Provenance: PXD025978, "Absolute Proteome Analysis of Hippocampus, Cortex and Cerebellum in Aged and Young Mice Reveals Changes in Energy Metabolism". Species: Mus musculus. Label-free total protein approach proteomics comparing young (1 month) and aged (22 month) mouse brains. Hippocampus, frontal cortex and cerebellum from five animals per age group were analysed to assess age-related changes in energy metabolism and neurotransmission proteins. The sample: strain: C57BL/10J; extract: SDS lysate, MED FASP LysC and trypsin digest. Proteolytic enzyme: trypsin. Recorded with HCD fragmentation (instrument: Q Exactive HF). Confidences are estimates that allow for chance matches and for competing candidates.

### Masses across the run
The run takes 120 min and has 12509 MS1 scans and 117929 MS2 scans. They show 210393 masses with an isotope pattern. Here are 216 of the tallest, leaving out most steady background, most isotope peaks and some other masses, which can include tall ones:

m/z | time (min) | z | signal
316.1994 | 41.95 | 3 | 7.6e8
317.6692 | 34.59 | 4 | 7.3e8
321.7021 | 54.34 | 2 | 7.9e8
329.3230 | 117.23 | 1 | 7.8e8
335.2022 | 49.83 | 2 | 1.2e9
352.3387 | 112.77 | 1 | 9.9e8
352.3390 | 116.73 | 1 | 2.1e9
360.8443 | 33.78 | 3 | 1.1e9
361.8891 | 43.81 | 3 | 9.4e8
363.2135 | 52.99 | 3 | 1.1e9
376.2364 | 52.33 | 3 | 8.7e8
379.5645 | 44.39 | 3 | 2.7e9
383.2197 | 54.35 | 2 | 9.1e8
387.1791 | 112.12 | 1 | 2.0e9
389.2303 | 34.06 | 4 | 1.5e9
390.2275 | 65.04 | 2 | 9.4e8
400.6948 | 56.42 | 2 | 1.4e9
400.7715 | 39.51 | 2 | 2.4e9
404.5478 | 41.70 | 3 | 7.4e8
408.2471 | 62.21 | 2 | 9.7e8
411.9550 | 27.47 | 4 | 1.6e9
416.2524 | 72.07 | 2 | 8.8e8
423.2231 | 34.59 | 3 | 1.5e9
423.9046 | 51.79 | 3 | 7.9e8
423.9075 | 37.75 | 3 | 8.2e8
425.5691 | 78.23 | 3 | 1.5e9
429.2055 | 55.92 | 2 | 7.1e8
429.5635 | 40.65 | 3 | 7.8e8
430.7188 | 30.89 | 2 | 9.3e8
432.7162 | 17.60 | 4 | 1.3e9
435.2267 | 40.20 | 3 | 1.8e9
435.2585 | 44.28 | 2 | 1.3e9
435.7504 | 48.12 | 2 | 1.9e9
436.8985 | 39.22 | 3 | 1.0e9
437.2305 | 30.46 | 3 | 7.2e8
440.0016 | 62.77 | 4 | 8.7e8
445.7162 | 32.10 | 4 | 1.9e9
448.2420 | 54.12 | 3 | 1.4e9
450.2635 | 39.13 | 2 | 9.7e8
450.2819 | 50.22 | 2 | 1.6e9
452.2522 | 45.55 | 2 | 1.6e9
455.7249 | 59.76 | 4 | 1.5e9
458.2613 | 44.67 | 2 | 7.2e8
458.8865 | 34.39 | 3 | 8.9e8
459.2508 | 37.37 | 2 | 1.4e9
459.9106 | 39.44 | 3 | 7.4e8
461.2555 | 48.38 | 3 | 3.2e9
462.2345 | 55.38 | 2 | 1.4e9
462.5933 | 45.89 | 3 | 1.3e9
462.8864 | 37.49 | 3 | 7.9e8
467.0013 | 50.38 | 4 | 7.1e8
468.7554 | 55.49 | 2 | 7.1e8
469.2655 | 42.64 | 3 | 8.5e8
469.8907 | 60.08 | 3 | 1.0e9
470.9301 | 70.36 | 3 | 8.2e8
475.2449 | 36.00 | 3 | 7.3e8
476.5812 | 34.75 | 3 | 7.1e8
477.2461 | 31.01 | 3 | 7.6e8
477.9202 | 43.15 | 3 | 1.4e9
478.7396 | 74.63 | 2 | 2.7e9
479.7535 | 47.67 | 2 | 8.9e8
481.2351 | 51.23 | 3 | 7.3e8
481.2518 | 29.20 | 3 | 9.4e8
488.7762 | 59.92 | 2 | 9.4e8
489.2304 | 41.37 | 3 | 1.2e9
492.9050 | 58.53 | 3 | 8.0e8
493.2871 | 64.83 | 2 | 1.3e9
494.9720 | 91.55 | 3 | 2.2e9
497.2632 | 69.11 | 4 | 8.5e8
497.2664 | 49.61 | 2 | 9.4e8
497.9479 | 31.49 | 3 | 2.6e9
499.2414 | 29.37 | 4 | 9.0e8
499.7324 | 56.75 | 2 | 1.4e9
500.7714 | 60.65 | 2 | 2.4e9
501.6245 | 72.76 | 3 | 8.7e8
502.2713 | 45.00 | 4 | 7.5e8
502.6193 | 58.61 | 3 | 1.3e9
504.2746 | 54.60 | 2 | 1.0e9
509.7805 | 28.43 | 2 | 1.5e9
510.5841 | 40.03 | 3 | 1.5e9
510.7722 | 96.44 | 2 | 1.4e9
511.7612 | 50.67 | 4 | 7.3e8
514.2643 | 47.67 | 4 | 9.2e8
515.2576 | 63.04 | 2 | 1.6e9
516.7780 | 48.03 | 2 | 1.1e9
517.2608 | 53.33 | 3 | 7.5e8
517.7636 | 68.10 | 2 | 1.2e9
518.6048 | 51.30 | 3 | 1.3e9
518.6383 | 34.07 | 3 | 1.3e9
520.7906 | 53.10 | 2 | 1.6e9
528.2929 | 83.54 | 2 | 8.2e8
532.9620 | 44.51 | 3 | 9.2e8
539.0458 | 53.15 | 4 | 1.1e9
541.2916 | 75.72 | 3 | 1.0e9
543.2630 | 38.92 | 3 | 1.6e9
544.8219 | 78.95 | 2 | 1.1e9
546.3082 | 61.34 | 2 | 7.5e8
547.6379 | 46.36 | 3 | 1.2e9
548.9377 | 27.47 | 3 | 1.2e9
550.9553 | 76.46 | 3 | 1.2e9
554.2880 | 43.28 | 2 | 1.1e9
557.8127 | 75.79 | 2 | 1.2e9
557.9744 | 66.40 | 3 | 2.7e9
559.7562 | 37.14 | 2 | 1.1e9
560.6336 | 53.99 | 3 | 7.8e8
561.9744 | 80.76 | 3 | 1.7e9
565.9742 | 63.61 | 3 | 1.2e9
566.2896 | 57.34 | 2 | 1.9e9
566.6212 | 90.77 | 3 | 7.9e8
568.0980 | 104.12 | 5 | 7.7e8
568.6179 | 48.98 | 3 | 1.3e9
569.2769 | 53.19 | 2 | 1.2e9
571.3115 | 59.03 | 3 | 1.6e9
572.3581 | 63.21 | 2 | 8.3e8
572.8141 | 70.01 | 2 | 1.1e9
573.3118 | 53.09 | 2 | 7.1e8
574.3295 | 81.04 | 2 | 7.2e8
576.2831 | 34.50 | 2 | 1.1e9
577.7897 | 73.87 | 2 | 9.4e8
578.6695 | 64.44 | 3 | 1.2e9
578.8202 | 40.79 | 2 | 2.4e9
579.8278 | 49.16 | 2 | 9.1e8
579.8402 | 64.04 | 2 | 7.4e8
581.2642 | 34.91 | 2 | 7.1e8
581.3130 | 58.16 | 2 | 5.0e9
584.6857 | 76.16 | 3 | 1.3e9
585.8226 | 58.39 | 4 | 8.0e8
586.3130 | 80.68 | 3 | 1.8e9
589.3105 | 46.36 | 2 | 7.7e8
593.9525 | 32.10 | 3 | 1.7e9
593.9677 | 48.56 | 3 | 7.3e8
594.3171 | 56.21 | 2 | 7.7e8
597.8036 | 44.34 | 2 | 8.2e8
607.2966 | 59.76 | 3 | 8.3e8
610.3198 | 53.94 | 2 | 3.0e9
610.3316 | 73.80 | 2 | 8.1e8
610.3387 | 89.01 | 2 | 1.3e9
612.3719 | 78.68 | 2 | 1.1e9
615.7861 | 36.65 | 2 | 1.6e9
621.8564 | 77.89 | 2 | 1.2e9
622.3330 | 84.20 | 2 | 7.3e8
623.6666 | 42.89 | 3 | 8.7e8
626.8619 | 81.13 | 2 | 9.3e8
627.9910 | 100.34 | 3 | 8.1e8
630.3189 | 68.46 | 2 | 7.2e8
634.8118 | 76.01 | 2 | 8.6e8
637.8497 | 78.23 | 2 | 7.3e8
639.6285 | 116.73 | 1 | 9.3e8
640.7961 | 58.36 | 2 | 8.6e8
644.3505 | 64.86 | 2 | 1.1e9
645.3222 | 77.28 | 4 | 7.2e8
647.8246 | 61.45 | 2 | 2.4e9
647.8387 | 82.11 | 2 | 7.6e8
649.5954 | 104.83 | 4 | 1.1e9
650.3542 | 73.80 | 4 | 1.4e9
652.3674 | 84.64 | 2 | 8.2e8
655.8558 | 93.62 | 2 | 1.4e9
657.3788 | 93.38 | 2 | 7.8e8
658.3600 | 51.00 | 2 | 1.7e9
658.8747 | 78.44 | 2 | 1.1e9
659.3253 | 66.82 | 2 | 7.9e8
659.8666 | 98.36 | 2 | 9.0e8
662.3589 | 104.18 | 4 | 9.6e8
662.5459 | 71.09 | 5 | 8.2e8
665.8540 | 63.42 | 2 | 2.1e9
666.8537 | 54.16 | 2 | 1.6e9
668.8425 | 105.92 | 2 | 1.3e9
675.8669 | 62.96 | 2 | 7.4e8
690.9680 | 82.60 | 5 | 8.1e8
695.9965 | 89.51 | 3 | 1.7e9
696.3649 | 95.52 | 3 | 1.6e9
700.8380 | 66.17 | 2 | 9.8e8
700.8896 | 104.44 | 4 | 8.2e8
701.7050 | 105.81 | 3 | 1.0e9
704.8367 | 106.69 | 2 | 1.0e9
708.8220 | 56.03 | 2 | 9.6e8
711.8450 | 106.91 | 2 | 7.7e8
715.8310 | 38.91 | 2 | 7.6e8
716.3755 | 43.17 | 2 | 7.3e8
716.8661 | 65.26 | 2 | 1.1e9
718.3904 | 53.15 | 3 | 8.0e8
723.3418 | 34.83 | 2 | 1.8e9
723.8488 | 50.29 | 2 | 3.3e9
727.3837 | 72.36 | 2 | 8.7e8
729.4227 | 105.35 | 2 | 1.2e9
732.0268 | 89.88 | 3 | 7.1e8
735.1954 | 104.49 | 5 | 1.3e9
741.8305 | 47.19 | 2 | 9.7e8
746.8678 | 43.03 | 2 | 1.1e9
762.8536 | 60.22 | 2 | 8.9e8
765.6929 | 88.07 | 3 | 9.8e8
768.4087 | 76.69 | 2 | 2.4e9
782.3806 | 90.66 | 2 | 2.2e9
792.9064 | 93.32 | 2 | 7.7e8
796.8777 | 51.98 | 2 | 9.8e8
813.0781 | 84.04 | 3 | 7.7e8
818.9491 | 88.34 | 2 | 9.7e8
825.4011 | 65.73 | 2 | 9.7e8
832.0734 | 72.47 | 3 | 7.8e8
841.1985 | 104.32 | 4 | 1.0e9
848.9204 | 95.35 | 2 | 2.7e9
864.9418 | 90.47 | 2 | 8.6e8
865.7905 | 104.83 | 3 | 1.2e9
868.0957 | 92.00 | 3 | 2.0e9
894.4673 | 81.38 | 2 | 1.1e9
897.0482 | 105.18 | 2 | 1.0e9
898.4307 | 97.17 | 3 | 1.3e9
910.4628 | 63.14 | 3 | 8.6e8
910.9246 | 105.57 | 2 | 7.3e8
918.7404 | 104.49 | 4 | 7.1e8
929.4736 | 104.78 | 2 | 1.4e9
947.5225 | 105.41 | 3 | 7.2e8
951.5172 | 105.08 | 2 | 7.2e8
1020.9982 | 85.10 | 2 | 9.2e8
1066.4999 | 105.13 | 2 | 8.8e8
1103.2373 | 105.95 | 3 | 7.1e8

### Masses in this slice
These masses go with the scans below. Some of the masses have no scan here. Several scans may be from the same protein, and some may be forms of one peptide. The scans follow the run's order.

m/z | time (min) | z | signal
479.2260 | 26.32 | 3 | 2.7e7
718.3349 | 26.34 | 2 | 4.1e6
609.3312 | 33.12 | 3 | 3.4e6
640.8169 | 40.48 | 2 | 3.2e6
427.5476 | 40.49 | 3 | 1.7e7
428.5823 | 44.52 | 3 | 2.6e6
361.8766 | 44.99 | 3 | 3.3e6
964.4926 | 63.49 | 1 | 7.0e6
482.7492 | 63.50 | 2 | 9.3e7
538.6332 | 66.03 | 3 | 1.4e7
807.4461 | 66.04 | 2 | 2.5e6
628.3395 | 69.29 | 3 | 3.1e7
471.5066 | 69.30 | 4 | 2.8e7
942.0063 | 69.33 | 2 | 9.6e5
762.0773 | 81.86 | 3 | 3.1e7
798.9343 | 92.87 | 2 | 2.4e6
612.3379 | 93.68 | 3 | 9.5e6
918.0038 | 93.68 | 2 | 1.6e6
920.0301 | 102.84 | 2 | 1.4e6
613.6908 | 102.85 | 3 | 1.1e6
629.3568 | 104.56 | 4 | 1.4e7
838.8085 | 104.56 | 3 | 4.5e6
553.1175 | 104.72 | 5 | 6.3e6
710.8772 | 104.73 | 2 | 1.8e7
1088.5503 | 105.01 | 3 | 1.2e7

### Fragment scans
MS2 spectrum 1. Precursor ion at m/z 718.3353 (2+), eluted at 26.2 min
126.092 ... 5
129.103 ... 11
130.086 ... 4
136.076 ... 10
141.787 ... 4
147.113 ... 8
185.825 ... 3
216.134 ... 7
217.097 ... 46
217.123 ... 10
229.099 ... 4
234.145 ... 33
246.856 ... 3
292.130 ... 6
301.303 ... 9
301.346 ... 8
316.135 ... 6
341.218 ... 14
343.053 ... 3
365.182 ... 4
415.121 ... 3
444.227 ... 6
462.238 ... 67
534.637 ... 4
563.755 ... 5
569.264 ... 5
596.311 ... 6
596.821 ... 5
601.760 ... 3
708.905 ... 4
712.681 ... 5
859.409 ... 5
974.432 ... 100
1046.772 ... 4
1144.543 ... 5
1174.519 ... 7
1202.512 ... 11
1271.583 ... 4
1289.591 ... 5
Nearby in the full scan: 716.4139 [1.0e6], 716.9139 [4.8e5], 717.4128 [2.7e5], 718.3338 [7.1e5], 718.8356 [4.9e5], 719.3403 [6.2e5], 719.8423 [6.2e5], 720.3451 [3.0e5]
Peptide: YQNPREADPMSK - 99%
Annotated peaks:
974.43	b8
462.24	y4
234.15	y2
129.10	y1-H2O
1202.51	b10
136.08	imm Y
147.11	y1
216.13	y2-H2O
444.23	y4-H2O
316.14	y6-NH3++
292.13	b2
1144.54	y10
859.41	b7
569.26	internal PREAD
130.09	y1-NH3
365.18	y3
229.10	internal PM
601.76	b10++

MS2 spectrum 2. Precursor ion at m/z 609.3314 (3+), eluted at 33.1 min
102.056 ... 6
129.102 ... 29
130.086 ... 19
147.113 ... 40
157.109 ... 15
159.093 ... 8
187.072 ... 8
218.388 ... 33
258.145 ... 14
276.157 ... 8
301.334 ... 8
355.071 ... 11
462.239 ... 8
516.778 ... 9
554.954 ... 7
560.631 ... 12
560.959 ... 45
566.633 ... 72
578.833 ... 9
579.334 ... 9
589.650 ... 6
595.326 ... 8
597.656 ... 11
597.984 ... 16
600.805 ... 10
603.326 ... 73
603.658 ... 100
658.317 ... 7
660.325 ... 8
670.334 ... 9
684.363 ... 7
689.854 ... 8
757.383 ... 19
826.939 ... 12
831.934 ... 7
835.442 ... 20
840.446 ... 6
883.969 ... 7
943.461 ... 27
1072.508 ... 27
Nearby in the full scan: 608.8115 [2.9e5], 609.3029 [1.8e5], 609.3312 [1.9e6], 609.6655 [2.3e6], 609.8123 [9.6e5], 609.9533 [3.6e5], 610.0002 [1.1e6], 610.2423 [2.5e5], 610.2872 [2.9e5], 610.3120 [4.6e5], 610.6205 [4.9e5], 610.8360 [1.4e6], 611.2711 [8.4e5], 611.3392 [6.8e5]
Peptide: RPPGFDRVRNAEIGNK - 60%
Annotated peaks:
603.66	prec-NH3+++
603.33	prec-H2O+++
147.11	y1
129.10	y1-H2O
835.44	y15++
130.09	y1-NH3
826.94	y15-NH3++
579.33	y10++ isotope
578.83	y10++
670.33	b6
689.85	b12-NH3++
831.93	b15-NH3++
102.06	imm E
840.45	b15++

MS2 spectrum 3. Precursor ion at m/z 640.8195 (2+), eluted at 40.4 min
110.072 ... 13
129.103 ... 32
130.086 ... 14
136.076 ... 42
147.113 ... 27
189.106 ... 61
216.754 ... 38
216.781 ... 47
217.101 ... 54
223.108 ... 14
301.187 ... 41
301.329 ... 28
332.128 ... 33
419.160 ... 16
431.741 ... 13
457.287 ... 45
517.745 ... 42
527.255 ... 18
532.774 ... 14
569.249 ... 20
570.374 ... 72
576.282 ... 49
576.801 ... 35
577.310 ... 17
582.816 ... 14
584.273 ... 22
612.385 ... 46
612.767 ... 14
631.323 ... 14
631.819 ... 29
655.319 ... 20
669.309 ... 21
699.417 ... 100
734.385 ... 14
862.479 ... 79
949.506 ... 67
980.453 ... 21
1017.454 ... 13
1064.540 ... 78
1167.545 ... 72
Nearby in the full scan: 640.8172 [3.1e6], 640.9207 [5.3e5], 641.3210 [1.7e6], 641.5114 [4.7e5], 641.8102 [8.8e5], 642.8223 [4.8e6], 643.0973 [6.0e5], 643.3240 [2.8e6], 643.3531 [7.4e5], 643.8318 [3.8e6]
Peptide: LCDSYEIRPGK - 99%
Annotated peaks:
699.42	y6
862.48	y7
1064.54	y9
1167.55	y10
570.37	y5
949.51	y8
189.11	a2
217.10	b2
457.29	y4
136.08	imm Y
301.19	y3
332.13	b3
129.10	y1-H2O
631.82	prec-H2O++
147.11	y1
584.27	y10++
980.45	b8
419.16	b4
130.09	y1-NH3
532.77	y9++
431.74	y7++

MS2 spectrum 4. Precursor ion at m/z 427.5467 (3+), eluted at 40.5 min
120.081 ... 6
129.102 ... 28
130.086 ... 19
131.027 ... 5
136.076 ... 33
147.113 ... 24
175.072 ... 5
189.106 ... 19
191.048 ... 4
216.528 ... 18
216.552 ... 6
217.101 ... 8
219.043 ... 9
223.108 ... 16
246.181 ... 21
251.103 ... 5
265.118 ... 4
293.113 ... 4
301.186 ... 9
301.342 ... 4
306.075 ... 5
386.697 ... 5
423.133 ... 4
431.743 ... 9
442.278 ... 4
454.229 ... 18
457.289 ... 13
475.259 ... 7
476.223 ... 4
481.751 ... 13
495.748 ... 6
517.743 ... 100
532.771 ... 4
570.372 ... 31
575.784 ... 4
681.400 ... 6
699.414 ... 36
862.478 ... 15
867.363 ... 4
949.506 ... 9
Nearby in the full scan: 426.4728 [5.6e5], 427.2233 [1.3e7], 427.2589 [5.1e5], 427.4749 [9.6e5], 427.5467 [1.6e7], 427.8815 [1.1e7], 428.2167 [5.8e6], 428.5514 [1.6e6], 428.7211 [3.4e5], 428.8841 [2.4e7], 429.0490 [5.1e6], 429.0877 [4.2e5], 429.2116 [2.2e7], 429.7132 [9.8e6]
The same neutral mass as scan 3, in a different charge state and at about the same time. The peaks in common include scan 3's y3, y4, y5, y6, y7, y7++, y8 and y9++.
Peptide: LCDSYEIRPGK - 99%
Annotated peaks:
699.41	y6
136.08	imm Y
570.37	y5
129.10	y1-H2O
147.11	y1
130.09	y1-NH3
189.11	a2
223.11	internal SY-CO
862.48	y7
457.29	y4
301.19	y3
219.04	internal CD
431.74	y7++
949.51	y8
217.10	b2
475.26	y8++
681.40	y6-H2O
306.08	internal CDS
251.10	internal SY
293.11	internal YE
532.77	y9++
265.12	internal YE-CO
191.05	internal CD-CO

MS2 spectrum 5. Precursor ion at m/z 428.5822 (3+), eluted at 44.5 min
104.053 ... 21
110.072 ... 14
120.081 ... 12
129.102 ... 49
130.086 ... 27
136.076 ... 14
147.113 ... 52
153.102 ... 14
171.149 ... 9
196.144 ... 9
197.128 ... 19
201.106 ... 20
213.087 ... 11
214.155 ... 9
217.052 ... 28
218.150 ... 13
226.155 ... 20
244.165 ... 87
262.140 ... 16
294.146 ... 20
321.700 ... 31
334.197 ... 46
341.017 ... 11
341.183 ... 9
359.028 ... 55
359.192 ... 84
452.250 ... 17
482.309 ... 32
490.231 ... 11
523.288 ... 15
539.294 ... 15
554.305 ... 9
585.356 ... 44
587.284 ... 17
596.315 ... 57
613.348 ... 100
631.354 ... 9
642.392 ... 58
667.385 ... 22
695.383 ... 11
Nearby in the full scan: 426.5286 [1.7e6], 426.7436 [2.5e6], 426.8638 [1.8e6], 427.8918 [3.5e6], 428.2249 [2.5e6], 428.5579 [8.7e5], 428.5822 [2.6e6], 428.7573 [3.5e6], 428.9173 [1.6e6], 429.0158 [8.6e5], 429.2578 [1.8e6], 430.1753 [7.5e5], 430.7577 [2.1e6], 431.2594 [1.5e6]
Peptide: IVPGQFLAVDPK - 85%
Annotated peaks:
244.17	y2
359.19	y3
147.11	y1
129.10	y1-H2O
130.09	y1-NH3
226.16	y2-H2O
120.08	imm F
341.18	y3-H2O

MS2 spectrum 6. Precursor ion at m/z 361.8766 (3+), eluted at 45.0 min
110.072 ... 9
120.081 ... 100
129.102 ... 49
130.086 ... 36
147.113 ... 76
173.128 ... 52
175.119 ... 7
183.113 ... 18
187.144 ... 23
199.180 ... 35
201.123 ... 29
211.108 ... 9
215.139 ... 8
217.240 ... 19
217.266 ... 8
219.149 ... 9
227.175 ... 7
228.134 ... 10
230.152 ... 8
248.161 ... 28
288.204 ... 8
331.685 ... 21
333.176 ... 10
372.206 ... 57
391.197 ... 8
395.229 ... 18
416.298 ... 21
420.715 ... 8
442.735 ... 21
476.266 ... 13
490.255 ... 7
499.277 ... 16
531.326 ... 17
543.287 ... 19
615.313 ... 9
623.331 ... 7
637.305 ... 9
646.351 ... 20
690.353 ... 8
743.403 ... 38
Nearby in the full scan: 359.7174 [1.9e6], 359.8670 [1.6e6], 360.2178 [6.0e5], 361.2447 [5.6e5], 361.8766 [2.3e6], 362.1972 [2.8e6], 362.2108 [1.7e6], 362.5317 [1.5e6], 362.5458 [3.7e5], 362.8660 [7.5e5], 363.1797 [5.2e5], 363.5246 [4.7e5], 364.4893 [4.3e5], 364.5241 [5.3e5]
Peptide: LLNPDDLRK - 99%
Annotated peaks:
147.11	y1
372.21	y6++
129.10	y1-H2O
743.40	y6
130.09	y1-NH3
199.18	a2
416.30	y3
646.35	y5
531.33	y4
420.72	y7-NH3++
227.18	b2

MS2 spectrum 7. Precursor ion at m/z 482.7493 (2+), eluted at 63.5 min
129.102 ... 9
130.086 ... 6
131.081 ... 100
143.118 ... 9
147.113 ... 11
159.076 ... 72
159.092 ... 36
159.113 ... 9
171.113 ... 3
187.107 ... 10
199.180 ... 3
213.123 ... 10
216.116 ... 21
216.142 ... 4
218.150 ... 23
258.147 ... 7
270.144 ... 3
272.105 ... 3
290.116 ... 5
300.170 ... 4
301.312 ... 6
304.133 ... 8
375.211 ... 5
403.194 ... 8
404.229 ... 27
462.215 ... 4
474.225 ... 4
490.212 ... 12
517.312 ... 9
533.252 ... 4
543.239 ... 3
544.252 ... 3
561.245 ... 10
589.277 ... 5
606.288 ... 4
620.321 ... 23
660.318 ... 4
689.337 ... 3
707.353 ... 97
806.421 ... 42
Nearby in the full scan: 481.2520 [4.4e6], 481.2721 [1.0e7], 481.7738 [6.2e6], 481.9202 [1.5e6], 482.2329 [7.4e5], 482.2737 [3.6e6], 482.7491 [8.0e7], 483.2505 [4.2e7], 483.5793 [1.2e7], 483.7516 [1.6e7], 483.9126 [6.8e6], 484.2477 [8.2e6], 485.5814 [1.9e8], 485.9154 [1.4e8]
Peptide: SAVSCLWAK - 99%
Annotated peaks:
131.08	a2
707.35	y6
159.08	b2
806.42	y7
159.09	imm W
404.23	y3
620.32	y5
218.15	y2
490.21	internal SCLW
147.11	y1
187.11	internal VS
517.31	y4
143.12	internal AV-CO
159.11	internal VS-CO
129.10	y1-H2O
304.13	internal SCL
258.15	b3
130.09	y1-NH3
290.12	internal VSC
300.17	internal LW
272.11	internal VSC-H2O
171.11	internal AV
689.34	y6-H2O

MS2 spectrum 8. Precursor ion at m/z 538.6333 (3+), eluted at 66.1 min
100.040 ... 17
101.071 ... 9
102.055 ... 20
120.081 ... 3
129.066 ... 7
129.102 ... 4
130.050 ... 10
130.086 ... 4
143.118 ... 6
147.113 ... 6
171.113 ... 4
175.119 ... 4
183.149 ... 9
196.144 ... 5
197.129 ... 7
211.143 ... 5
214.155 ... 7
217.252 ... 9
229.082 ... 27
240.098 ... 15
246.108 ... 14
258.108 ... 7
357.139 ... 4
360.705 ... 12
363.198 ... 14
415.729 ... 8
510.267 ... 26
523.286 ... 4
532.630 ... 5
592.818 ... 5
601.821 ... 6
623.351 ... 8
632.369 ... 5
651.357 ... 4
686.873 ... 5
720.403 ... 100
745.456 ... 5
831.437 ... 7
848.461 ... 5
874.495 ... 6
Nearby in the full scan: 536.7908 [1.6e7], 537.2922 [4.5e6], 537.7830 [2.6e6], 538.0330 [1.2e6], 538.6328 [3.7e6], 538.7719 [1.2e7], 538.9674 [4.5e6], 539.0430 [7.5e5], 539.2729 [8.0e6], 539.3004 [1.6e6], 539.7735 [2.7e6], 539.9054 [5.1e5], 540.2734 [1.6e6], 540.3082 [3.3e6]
Peptide: QIAVEAQEILRTDK - 99%
Annotated peaks:
102.06	imm E
101.07	a1
214.16	a2
601.82	y10++
874.50	y7
147.11	y1
686.87	y12++
532.63	prec-H2O+++
632.37	y5
592.82	y10-H2O++
745.46	y6
129.10	y1-H2O
523.29	b5-H2O
130.09	y1-NH3
651.36	y11++

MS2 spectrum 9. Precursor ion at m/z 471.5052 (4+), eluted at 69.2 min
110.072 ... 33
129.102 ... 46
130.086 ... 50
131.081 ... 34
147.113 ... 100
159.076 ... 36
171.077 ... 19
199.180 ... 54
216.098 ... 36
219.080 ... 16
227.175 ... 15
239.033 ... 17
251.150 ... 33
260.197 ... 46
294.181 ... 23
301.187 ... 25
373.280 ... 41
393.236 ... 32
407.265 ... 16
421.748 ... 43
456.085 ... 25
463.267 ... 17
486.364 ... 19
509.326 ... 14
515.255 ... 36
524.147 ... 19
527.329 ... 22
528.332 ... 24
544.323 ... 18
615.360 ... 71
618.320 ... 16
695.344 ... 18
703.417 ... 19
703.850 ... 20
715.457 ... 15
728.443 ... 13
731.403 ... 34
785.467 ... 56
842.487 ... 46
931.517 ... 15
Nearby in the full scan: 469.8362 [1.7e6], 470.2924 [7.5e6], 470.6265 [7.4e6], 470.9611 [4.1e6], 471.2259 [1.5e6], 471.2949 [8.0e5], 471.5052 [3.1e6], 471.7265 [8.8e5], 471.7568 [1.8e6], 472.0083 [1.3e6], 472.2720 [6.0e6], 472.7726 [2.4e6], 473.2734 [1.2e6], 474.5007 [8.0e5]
Peptide: IILHNTMESLLERGEK - 90%
Annotated peaks:
147.11	y1
199.18	a2
130.09	y1-NH3
129.10	y1-H2O
515.26	y13+++
731.40	y6
110.07	imm H
703.85	y12++
618.32	y5
227.18	b2
931.52	y8

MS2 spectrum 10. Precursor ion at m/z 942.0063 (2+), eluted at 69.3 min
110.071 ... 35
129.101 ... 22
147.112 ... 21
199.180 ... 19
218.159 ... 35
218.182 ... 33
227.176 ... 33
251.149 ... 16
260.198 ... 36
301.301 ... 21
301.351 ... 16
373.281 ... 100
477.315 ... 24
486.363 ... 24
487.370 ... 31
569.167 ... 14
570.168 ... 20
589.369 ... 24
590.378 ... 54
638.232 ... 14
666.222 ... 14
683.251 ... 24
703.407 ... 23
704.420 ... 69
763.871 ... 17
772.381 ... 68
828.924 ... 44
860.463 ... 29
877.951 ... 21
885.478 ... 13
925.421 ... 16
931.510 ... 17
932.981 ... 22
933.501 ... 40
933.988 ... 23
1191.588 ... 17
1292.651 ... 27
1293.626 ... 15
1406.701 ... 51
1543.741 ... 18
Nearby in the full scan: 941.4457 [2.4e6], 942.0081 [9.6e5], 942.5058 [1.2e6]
The same neutral mass as scan 9, in a different charge state and at about the same time. Recurring here: scan 9's b2, y1 and y8.
Peptide: IILHNTMESLLERGEK - 99%
Annotated peaks:
772.38	y13++
1406.70	y12
828.92	y14++
933.50	prec-NH3++
110.07	imm H
227.18	b2
1292.65	y11
477.32	b4
129.10	y1-H2O
147.11	y1
199.18	a2
1543.74	y13
763.87	y13-NH3++
1191.59	y10
931.51	y8
885.48	y15++

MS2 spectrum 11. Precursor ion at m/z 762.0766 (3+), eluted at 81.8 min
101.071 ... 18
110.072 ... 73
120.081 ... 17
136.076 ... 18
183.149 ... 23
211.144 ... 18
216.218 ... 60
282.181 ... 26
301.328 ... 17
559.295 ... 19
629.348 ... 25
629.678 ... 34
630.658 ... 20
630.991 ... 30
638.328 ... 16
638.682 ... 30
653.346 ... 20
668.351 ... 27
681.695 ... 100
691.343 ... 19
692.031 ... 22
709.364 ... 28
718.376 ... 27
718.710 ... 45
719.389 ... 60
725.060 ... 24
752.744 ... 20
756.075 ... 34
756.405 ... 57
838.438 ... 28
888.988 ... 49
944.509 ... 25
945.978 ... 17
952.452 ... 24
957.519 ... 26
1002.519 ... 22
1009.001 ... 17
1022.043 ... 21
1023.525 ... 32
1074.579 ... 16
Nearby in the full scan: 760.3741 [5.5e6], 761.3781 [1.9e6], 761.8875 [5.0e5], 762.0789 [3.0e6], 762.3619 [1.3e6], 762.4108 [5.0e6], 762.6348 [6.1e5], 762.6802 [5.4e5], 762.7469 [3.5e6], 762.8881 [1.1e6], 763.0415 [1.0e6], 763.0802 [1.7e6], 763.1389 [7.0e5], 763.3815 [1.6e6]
Peptide: not identified

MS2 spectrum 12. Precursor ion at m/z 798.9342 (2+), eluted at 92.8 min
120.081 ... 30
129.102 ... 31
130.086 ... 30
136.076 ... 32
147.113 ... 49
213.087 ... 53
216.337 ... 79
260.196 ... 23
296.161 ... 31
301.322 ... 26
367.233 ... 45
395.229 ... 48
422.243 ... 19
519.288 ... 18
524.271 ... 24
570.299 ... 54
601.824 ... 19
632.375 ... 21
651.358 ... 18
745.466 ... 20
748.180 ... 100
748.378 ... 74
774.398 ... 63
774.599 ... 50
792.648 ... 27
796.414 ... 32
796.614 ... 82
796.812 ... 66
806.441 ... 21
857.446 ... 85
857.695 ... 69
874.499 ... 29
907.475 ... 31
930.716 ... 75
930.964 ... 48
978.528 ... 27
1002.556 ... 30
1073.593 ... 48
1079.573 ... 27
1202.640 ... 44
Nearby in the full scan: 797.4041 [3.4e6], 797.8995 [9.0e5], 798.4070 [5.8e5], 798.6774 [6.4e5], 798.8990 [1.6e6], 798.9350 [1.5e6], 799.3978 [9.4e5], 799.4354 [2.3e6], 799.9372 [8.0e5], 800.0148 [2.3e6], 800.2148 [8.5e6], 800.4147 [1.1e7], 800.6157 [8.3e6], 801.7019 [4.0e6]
Relative to scan 8, this peptide measures about 17.02 Da lighter. Shared peaks include that scan's y1, y5, y7, y10++ and y11++.
Peptide: [-17.0265]-QIAVEAQEILRTDK - 99%
Annotated peaks:
147.11	y1
395.23	b4
1073.59	y9
367.23	a4
1202.64	y10
129.10	y1-H2O
296.16	b3
1002.56	y8
130.09	y1-NH3
874.50	y7
524.27	b5
632.38	y5
601.82	y10++
651.36	y11++
519.29	y4

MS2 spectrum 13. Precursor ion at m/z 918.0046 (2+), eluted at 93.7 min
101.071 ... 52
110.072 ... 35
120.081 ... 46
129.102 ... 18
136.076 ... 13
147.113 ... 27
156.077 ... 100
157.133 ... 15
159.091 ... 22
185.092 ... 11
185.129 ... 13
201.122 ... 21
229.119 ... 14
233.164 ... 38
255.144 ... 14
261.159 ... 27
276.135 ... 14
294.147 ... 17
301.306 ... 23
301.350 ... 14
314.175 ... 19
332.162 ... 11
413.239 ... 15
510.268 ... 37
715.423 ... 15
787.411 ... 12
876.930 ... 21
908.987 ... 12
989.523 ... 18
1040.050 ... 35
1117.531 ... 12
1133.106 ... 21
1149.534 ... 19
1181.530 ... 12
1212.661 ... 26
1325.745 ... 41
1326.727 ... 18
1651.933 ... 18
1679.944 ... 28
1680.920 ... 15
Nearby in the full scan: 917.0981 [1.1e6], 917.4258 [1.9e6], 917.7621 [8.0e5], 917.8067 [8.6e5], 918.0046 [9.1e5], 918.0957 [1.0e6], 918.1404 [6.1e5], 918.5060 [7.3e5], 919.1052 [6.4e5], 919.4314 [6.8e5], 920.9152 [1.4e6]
Peptide: VTSEVNRLLAELPASVH - 85%
Annotated peaks:
156.08	y1
1325.75	b12
510.27	y5
110.07	imm H
1679.94	b16
1212.66	b11
201.12	b2
1651.93	a16
255.14	y2

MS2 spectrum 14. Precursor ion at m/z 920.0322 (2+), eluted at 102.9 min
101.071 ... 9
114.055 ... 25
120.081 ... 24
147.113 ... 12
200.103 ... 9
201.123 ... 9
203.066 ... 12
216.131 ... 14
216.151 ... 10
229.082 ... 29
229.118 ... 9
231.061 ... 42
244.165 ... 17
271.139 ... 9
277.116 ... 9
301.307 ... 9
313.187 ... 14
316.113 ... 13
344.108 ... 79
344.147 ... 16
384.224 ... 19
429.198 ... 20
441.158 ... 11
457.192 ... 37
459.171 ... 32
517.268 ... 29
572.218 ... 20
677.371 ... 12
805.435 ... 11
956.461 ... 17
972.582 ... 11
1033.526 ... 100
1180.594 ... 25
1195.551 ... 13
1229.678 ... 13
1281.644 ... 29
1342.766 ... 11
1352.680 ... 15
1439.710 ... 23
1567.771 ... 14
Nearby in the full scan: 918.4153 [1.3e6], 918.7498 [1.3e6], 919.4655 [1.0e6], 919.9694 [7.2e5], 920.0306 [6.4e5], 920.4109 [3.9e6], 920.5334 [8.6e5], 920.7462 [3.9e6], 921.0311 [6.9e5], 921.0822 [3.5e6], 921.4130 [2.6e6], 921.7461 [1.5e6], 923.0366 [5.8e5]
Peptide: LAQALLEQGGLLTSSLPK - 90%
Annotated peaks:
384.22	b4
244.17	y2
313.19	b3
1229.68	y12
147.11	y1
1342.77	y13
101.07	imm Q

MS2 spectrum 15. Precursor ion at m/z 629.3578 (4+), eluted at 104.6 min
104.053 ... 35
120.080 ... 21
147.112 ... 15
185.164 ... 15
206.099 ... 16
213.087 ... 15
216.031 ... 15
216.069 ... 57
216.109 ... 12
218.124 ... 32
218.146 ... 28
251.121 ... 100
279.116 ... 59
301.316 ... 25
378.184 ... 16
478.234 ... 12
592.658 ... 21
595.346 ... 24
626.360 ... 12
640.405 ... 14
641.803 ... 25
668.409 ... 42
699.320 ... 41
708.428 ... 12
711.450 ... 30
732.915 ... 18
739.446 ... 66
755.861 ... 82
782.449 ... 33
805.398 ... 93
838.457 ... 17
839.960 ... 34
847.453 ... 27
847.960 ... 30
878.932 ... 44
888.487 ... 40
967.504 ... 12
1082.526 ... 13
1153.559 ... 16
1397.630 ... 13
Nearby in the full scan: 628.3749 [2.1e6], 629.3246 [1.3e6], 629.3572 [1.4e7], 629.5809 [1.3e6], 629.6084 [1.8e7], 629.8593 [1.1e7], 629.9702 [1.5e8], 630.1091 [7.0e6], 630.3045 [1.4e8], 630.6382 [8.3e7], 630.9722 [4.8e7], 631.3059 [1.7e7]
Peptide: LVREVAAPDVGRMGIEILSFTIK - 90%
Annotated peaks:
739.45	b7
668.41	b6
888.49	y16++
104.05	imm M
839.96	y15++
782.45	y14++
847.96	b16++ isotope
711.45	a7
847.45	b16++
595.35	y5
120.08	imm F
592.66	y16+++
732.92	y13++
838.46	b16-H2O++
147.11	y1
185.16	a2
708.43	y6
626.36	y11++

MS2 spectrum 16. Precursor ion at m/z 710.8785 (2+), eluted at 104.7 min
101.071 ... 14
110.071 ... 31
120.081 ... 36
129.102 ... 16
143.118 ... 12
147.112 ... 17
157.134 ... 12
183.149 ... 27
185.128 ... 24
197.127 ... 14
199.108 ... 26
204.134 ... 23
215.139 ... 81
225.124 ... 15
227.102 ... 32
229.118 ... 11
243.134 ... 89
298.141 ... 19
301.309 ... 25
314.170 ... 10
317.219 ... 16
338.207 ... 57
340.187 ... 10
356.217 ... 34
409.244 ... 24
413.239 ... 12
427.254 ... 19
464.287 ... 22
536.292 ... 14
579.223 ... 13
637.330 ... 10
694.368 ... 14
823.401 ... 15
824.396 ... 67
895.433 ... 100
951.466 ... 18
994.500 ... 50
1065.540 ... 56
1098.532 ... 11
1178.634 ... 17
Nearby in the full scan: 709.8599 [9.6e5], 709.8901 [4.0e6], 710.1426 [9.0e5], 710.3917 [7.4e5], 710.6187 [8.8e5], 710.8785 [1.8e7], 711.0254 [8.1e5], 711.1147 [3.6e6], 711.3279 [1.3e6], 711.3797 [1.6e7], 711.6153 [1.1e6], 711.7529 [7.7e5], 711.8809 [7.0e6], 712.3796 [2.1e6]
Peptide: ELLAVACEQFLGK - 99%
Annotated peaks:
895.43	y8
243.13	b2
215.14	a2
824.40	y7
338.21	b3-H2O
1065.54	y10
994.50	y9
120.08	imm F
356.22	b3
409.24	b4-H2O
185.13	internal LA
204.13	y2
464.29	y4
427.25	b4
147.11	y1
317.22	y3
129.10	y1-H2O
225.12	b2-H2O
101.07	imm Q
157.13	internal LA-CO

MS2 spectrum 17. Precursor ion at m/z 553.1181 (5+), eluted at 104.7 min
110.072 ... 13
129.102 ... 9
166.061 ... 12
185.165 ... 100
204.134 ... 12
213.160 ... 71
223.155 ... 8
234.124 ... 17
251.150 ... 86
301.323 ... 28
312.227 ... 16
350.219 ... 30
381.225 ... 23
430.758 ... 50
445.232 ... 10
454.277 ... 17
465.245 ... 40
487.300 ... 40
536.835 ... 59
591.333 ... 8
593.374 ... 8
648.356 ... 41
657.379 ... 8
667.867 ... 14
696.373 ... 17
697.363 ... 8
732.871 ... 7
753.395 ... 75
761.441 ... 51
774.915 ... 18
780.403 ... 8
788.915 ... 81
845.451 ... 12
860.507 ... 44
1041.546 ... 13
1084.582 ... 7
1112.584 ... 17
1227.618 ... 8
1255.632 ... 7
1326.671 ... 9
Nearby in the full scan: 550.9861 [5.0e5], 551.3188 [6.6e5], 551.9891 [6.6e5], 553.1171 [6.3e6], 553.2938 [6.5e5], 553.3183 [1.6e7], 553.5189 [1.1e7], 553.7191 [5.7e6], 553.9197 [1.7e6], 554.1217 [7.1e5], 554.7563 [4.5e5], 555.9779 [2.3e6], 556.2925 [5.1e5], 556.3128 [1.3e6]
Peptide: LHVDPENFRLLGNAIVIVLGHHLGK - 99%
Annotated peaks:
185.17	internal IV-CO
251.15	b2
788.92	b14++
753.40	b13++
213.16	internal IV
536.84	y10++
761.44	y7
430.76	y8++
860.51	y8
648.36	y6
465.25	b4
487.30	y9++
350.22	b3
381.23	y7++
454.28	y4
696.37	b12++
312.23	internal VIV
667.87	b11++
110.07	imm H
204.13	y2
845.45	b15++
445.23	internal LGHH
129.10	y1-H2O
223.16	a2
591.33	y5
593.37	y11++
780.40	b14-NH3++

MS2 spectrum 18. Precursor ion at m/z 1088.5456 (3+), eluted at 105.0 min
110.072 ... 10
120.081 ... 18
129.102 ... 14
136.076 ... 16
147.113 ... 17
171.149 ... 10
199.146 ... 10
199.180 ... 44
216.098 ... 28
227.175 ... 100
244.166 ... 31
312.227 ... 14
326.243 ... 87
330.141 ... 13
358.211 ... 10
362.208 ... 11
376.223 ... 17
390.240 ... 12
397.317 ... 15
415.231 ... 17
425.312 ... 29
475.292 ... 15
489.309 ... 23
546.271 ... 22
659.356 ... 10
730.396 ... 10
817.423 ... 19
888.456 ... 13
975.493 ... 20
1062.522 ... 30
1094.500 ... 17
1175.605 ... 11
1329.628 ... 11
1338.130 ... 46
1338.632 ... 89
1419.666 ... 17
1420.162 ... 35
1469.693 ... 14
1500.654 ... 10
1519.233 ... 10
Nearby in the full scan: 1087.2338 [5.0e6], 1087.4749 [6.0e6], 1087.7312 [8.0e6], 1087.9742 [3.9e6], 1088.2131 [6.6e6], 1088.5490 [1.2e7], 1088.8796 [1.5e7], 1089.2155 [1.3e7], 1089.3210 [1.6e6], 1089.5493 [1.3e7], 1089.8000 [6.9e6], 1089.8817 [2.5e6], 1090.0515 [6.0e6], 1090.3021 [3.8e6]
Peptide: LLVVYPWTQRYFDSFGDLSSASAIMGNPK picked at isotope +1 - 80%; alternatively LLVVYPWTQ[+0.9840]RYFDSFGDLSSASAIMGNPK - 10%
Annotated peaks, taking the likeliest candidate:
227.18	b2
1338.63	y24++ isotope
326.24	b3
1338.13	y24++
199.18	a2
1420.16	y25++ isotope
244.17	y2
1062.52	y11
425.31	b4
546.27	y5
975.49	y10
817.42	y8
120.08	imm F
415.23	y4
147.11	y1
1419.67	y25++
136.08	imm Y
475.29	internal LVVY
397.32	a4
312.23	internal LVV
129.10	y1-H2O
888.46	y9
1175.61	y12
362.21	internal VVY
358.21	y3
659.36	y6
199.15	internal VV
730.40	y7
171.15	internal VV-CO

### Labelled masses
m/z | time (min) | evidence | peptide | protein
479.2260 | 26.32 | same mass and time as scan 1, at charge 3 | YQNPREADPMSK | Ykt6
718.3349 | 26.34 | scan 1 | YQNPREADPMSK | Ykt6
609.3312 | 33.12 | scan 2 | RPPGFDRVRNAEIGNK (uncertain) | Stt3a, if the peptide is right
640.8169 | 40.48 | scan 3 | LCDSYEIRPGK | Hnrnpr
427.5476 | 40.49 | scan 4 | LCDSYEIRPGK | Hnrnpr
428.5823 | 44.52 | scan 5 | IVPGQFLAVDPK | -
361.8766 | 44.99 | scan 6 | LLNPDDLRK | Ankle2
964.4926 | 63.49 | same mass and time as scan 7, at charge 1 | SAVSCLWAK | Hbb-b2 (or a close relative)
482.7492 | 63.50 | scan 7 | SAVSCLWAK | Hbb-b2 (or a close relative)
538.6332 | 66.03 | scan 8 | QIAVEAQEILRTDK | Flot2
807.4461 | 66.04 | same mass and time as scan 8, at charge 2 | QIAVEAQEILRTDK | Flot2
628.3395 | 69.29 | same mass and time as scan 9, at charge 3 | IILHNTMESLLERGEK | Ykt6
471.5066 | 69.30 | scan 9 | IILHNTMESLLERGEK | Ykt6
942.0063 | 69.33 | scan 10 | IILHNTMESLLERGEK | Ykt6
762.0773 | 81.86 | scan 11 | unlabelled | -
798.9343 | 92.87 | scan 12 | [-17.0265]-QIAVEAQEILRTDK | Flot2
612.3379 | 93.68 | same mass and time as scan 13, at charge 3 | VTSEVNRLLAELPASVH | Flot2
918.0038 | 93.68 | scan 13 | VTSEVNRLLAELPASVH | Flot2
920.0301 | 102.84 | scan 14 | LAQALLEQGGLLTSSLPK | Ankle2
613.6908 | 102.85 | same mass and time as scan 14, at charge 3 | LAQALLEQGGLLTSSLPK | Ankle2
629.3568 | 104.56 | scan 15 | LVREVAAPDVGRMGIEILSFTIK | Flot2
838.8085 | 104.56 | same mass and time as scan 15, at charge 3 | LVREVAAPDVGRMGIEILSFTIK | Flot2
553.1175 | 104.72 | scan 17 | LHVDPENFRLLGNAIVIVLGHHLGK | Hbb-b2 (or a close relative)
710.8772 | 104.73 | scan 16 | ELLAVACEQFLGK | Flot2
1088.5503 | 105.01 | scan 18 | LLVVYPWTQRYFDSFGDLSSASAIMGNPK picked at isotope +1 (uncertain) | Hbb-b2 (or a close relative)

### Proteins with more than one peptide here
- Scans 1, 9 and 10: 2 peptides of Synaptobrevin homolog YKT6 (Ykt6, Q9CQW1). These scans cover residues 130-141 and 151-166 of its 198 residues.
- Scans 6 and 14: 2 peptides of Ankyrin repeat and LEM domain-containing protein 2 (Ankle2, Q6P1H6). These scans cover residues 76-84 and 108-125 of its 964 residues.
- Scans 7, 17 and 18: 3 peptides of Hemoglobin subunit beta-2 (Hbb-b2, P02089). These scans cover residues 10-18, 32-60 and 97-121 of its 147 residues.
- Scans 8, 12, 13, 15 and 16: 4 peptides of Flotillin-2 (Flot2, Q60634). These scans cover residues 82-94, 133-155, 267-280 and 391-407 of its 428 residues.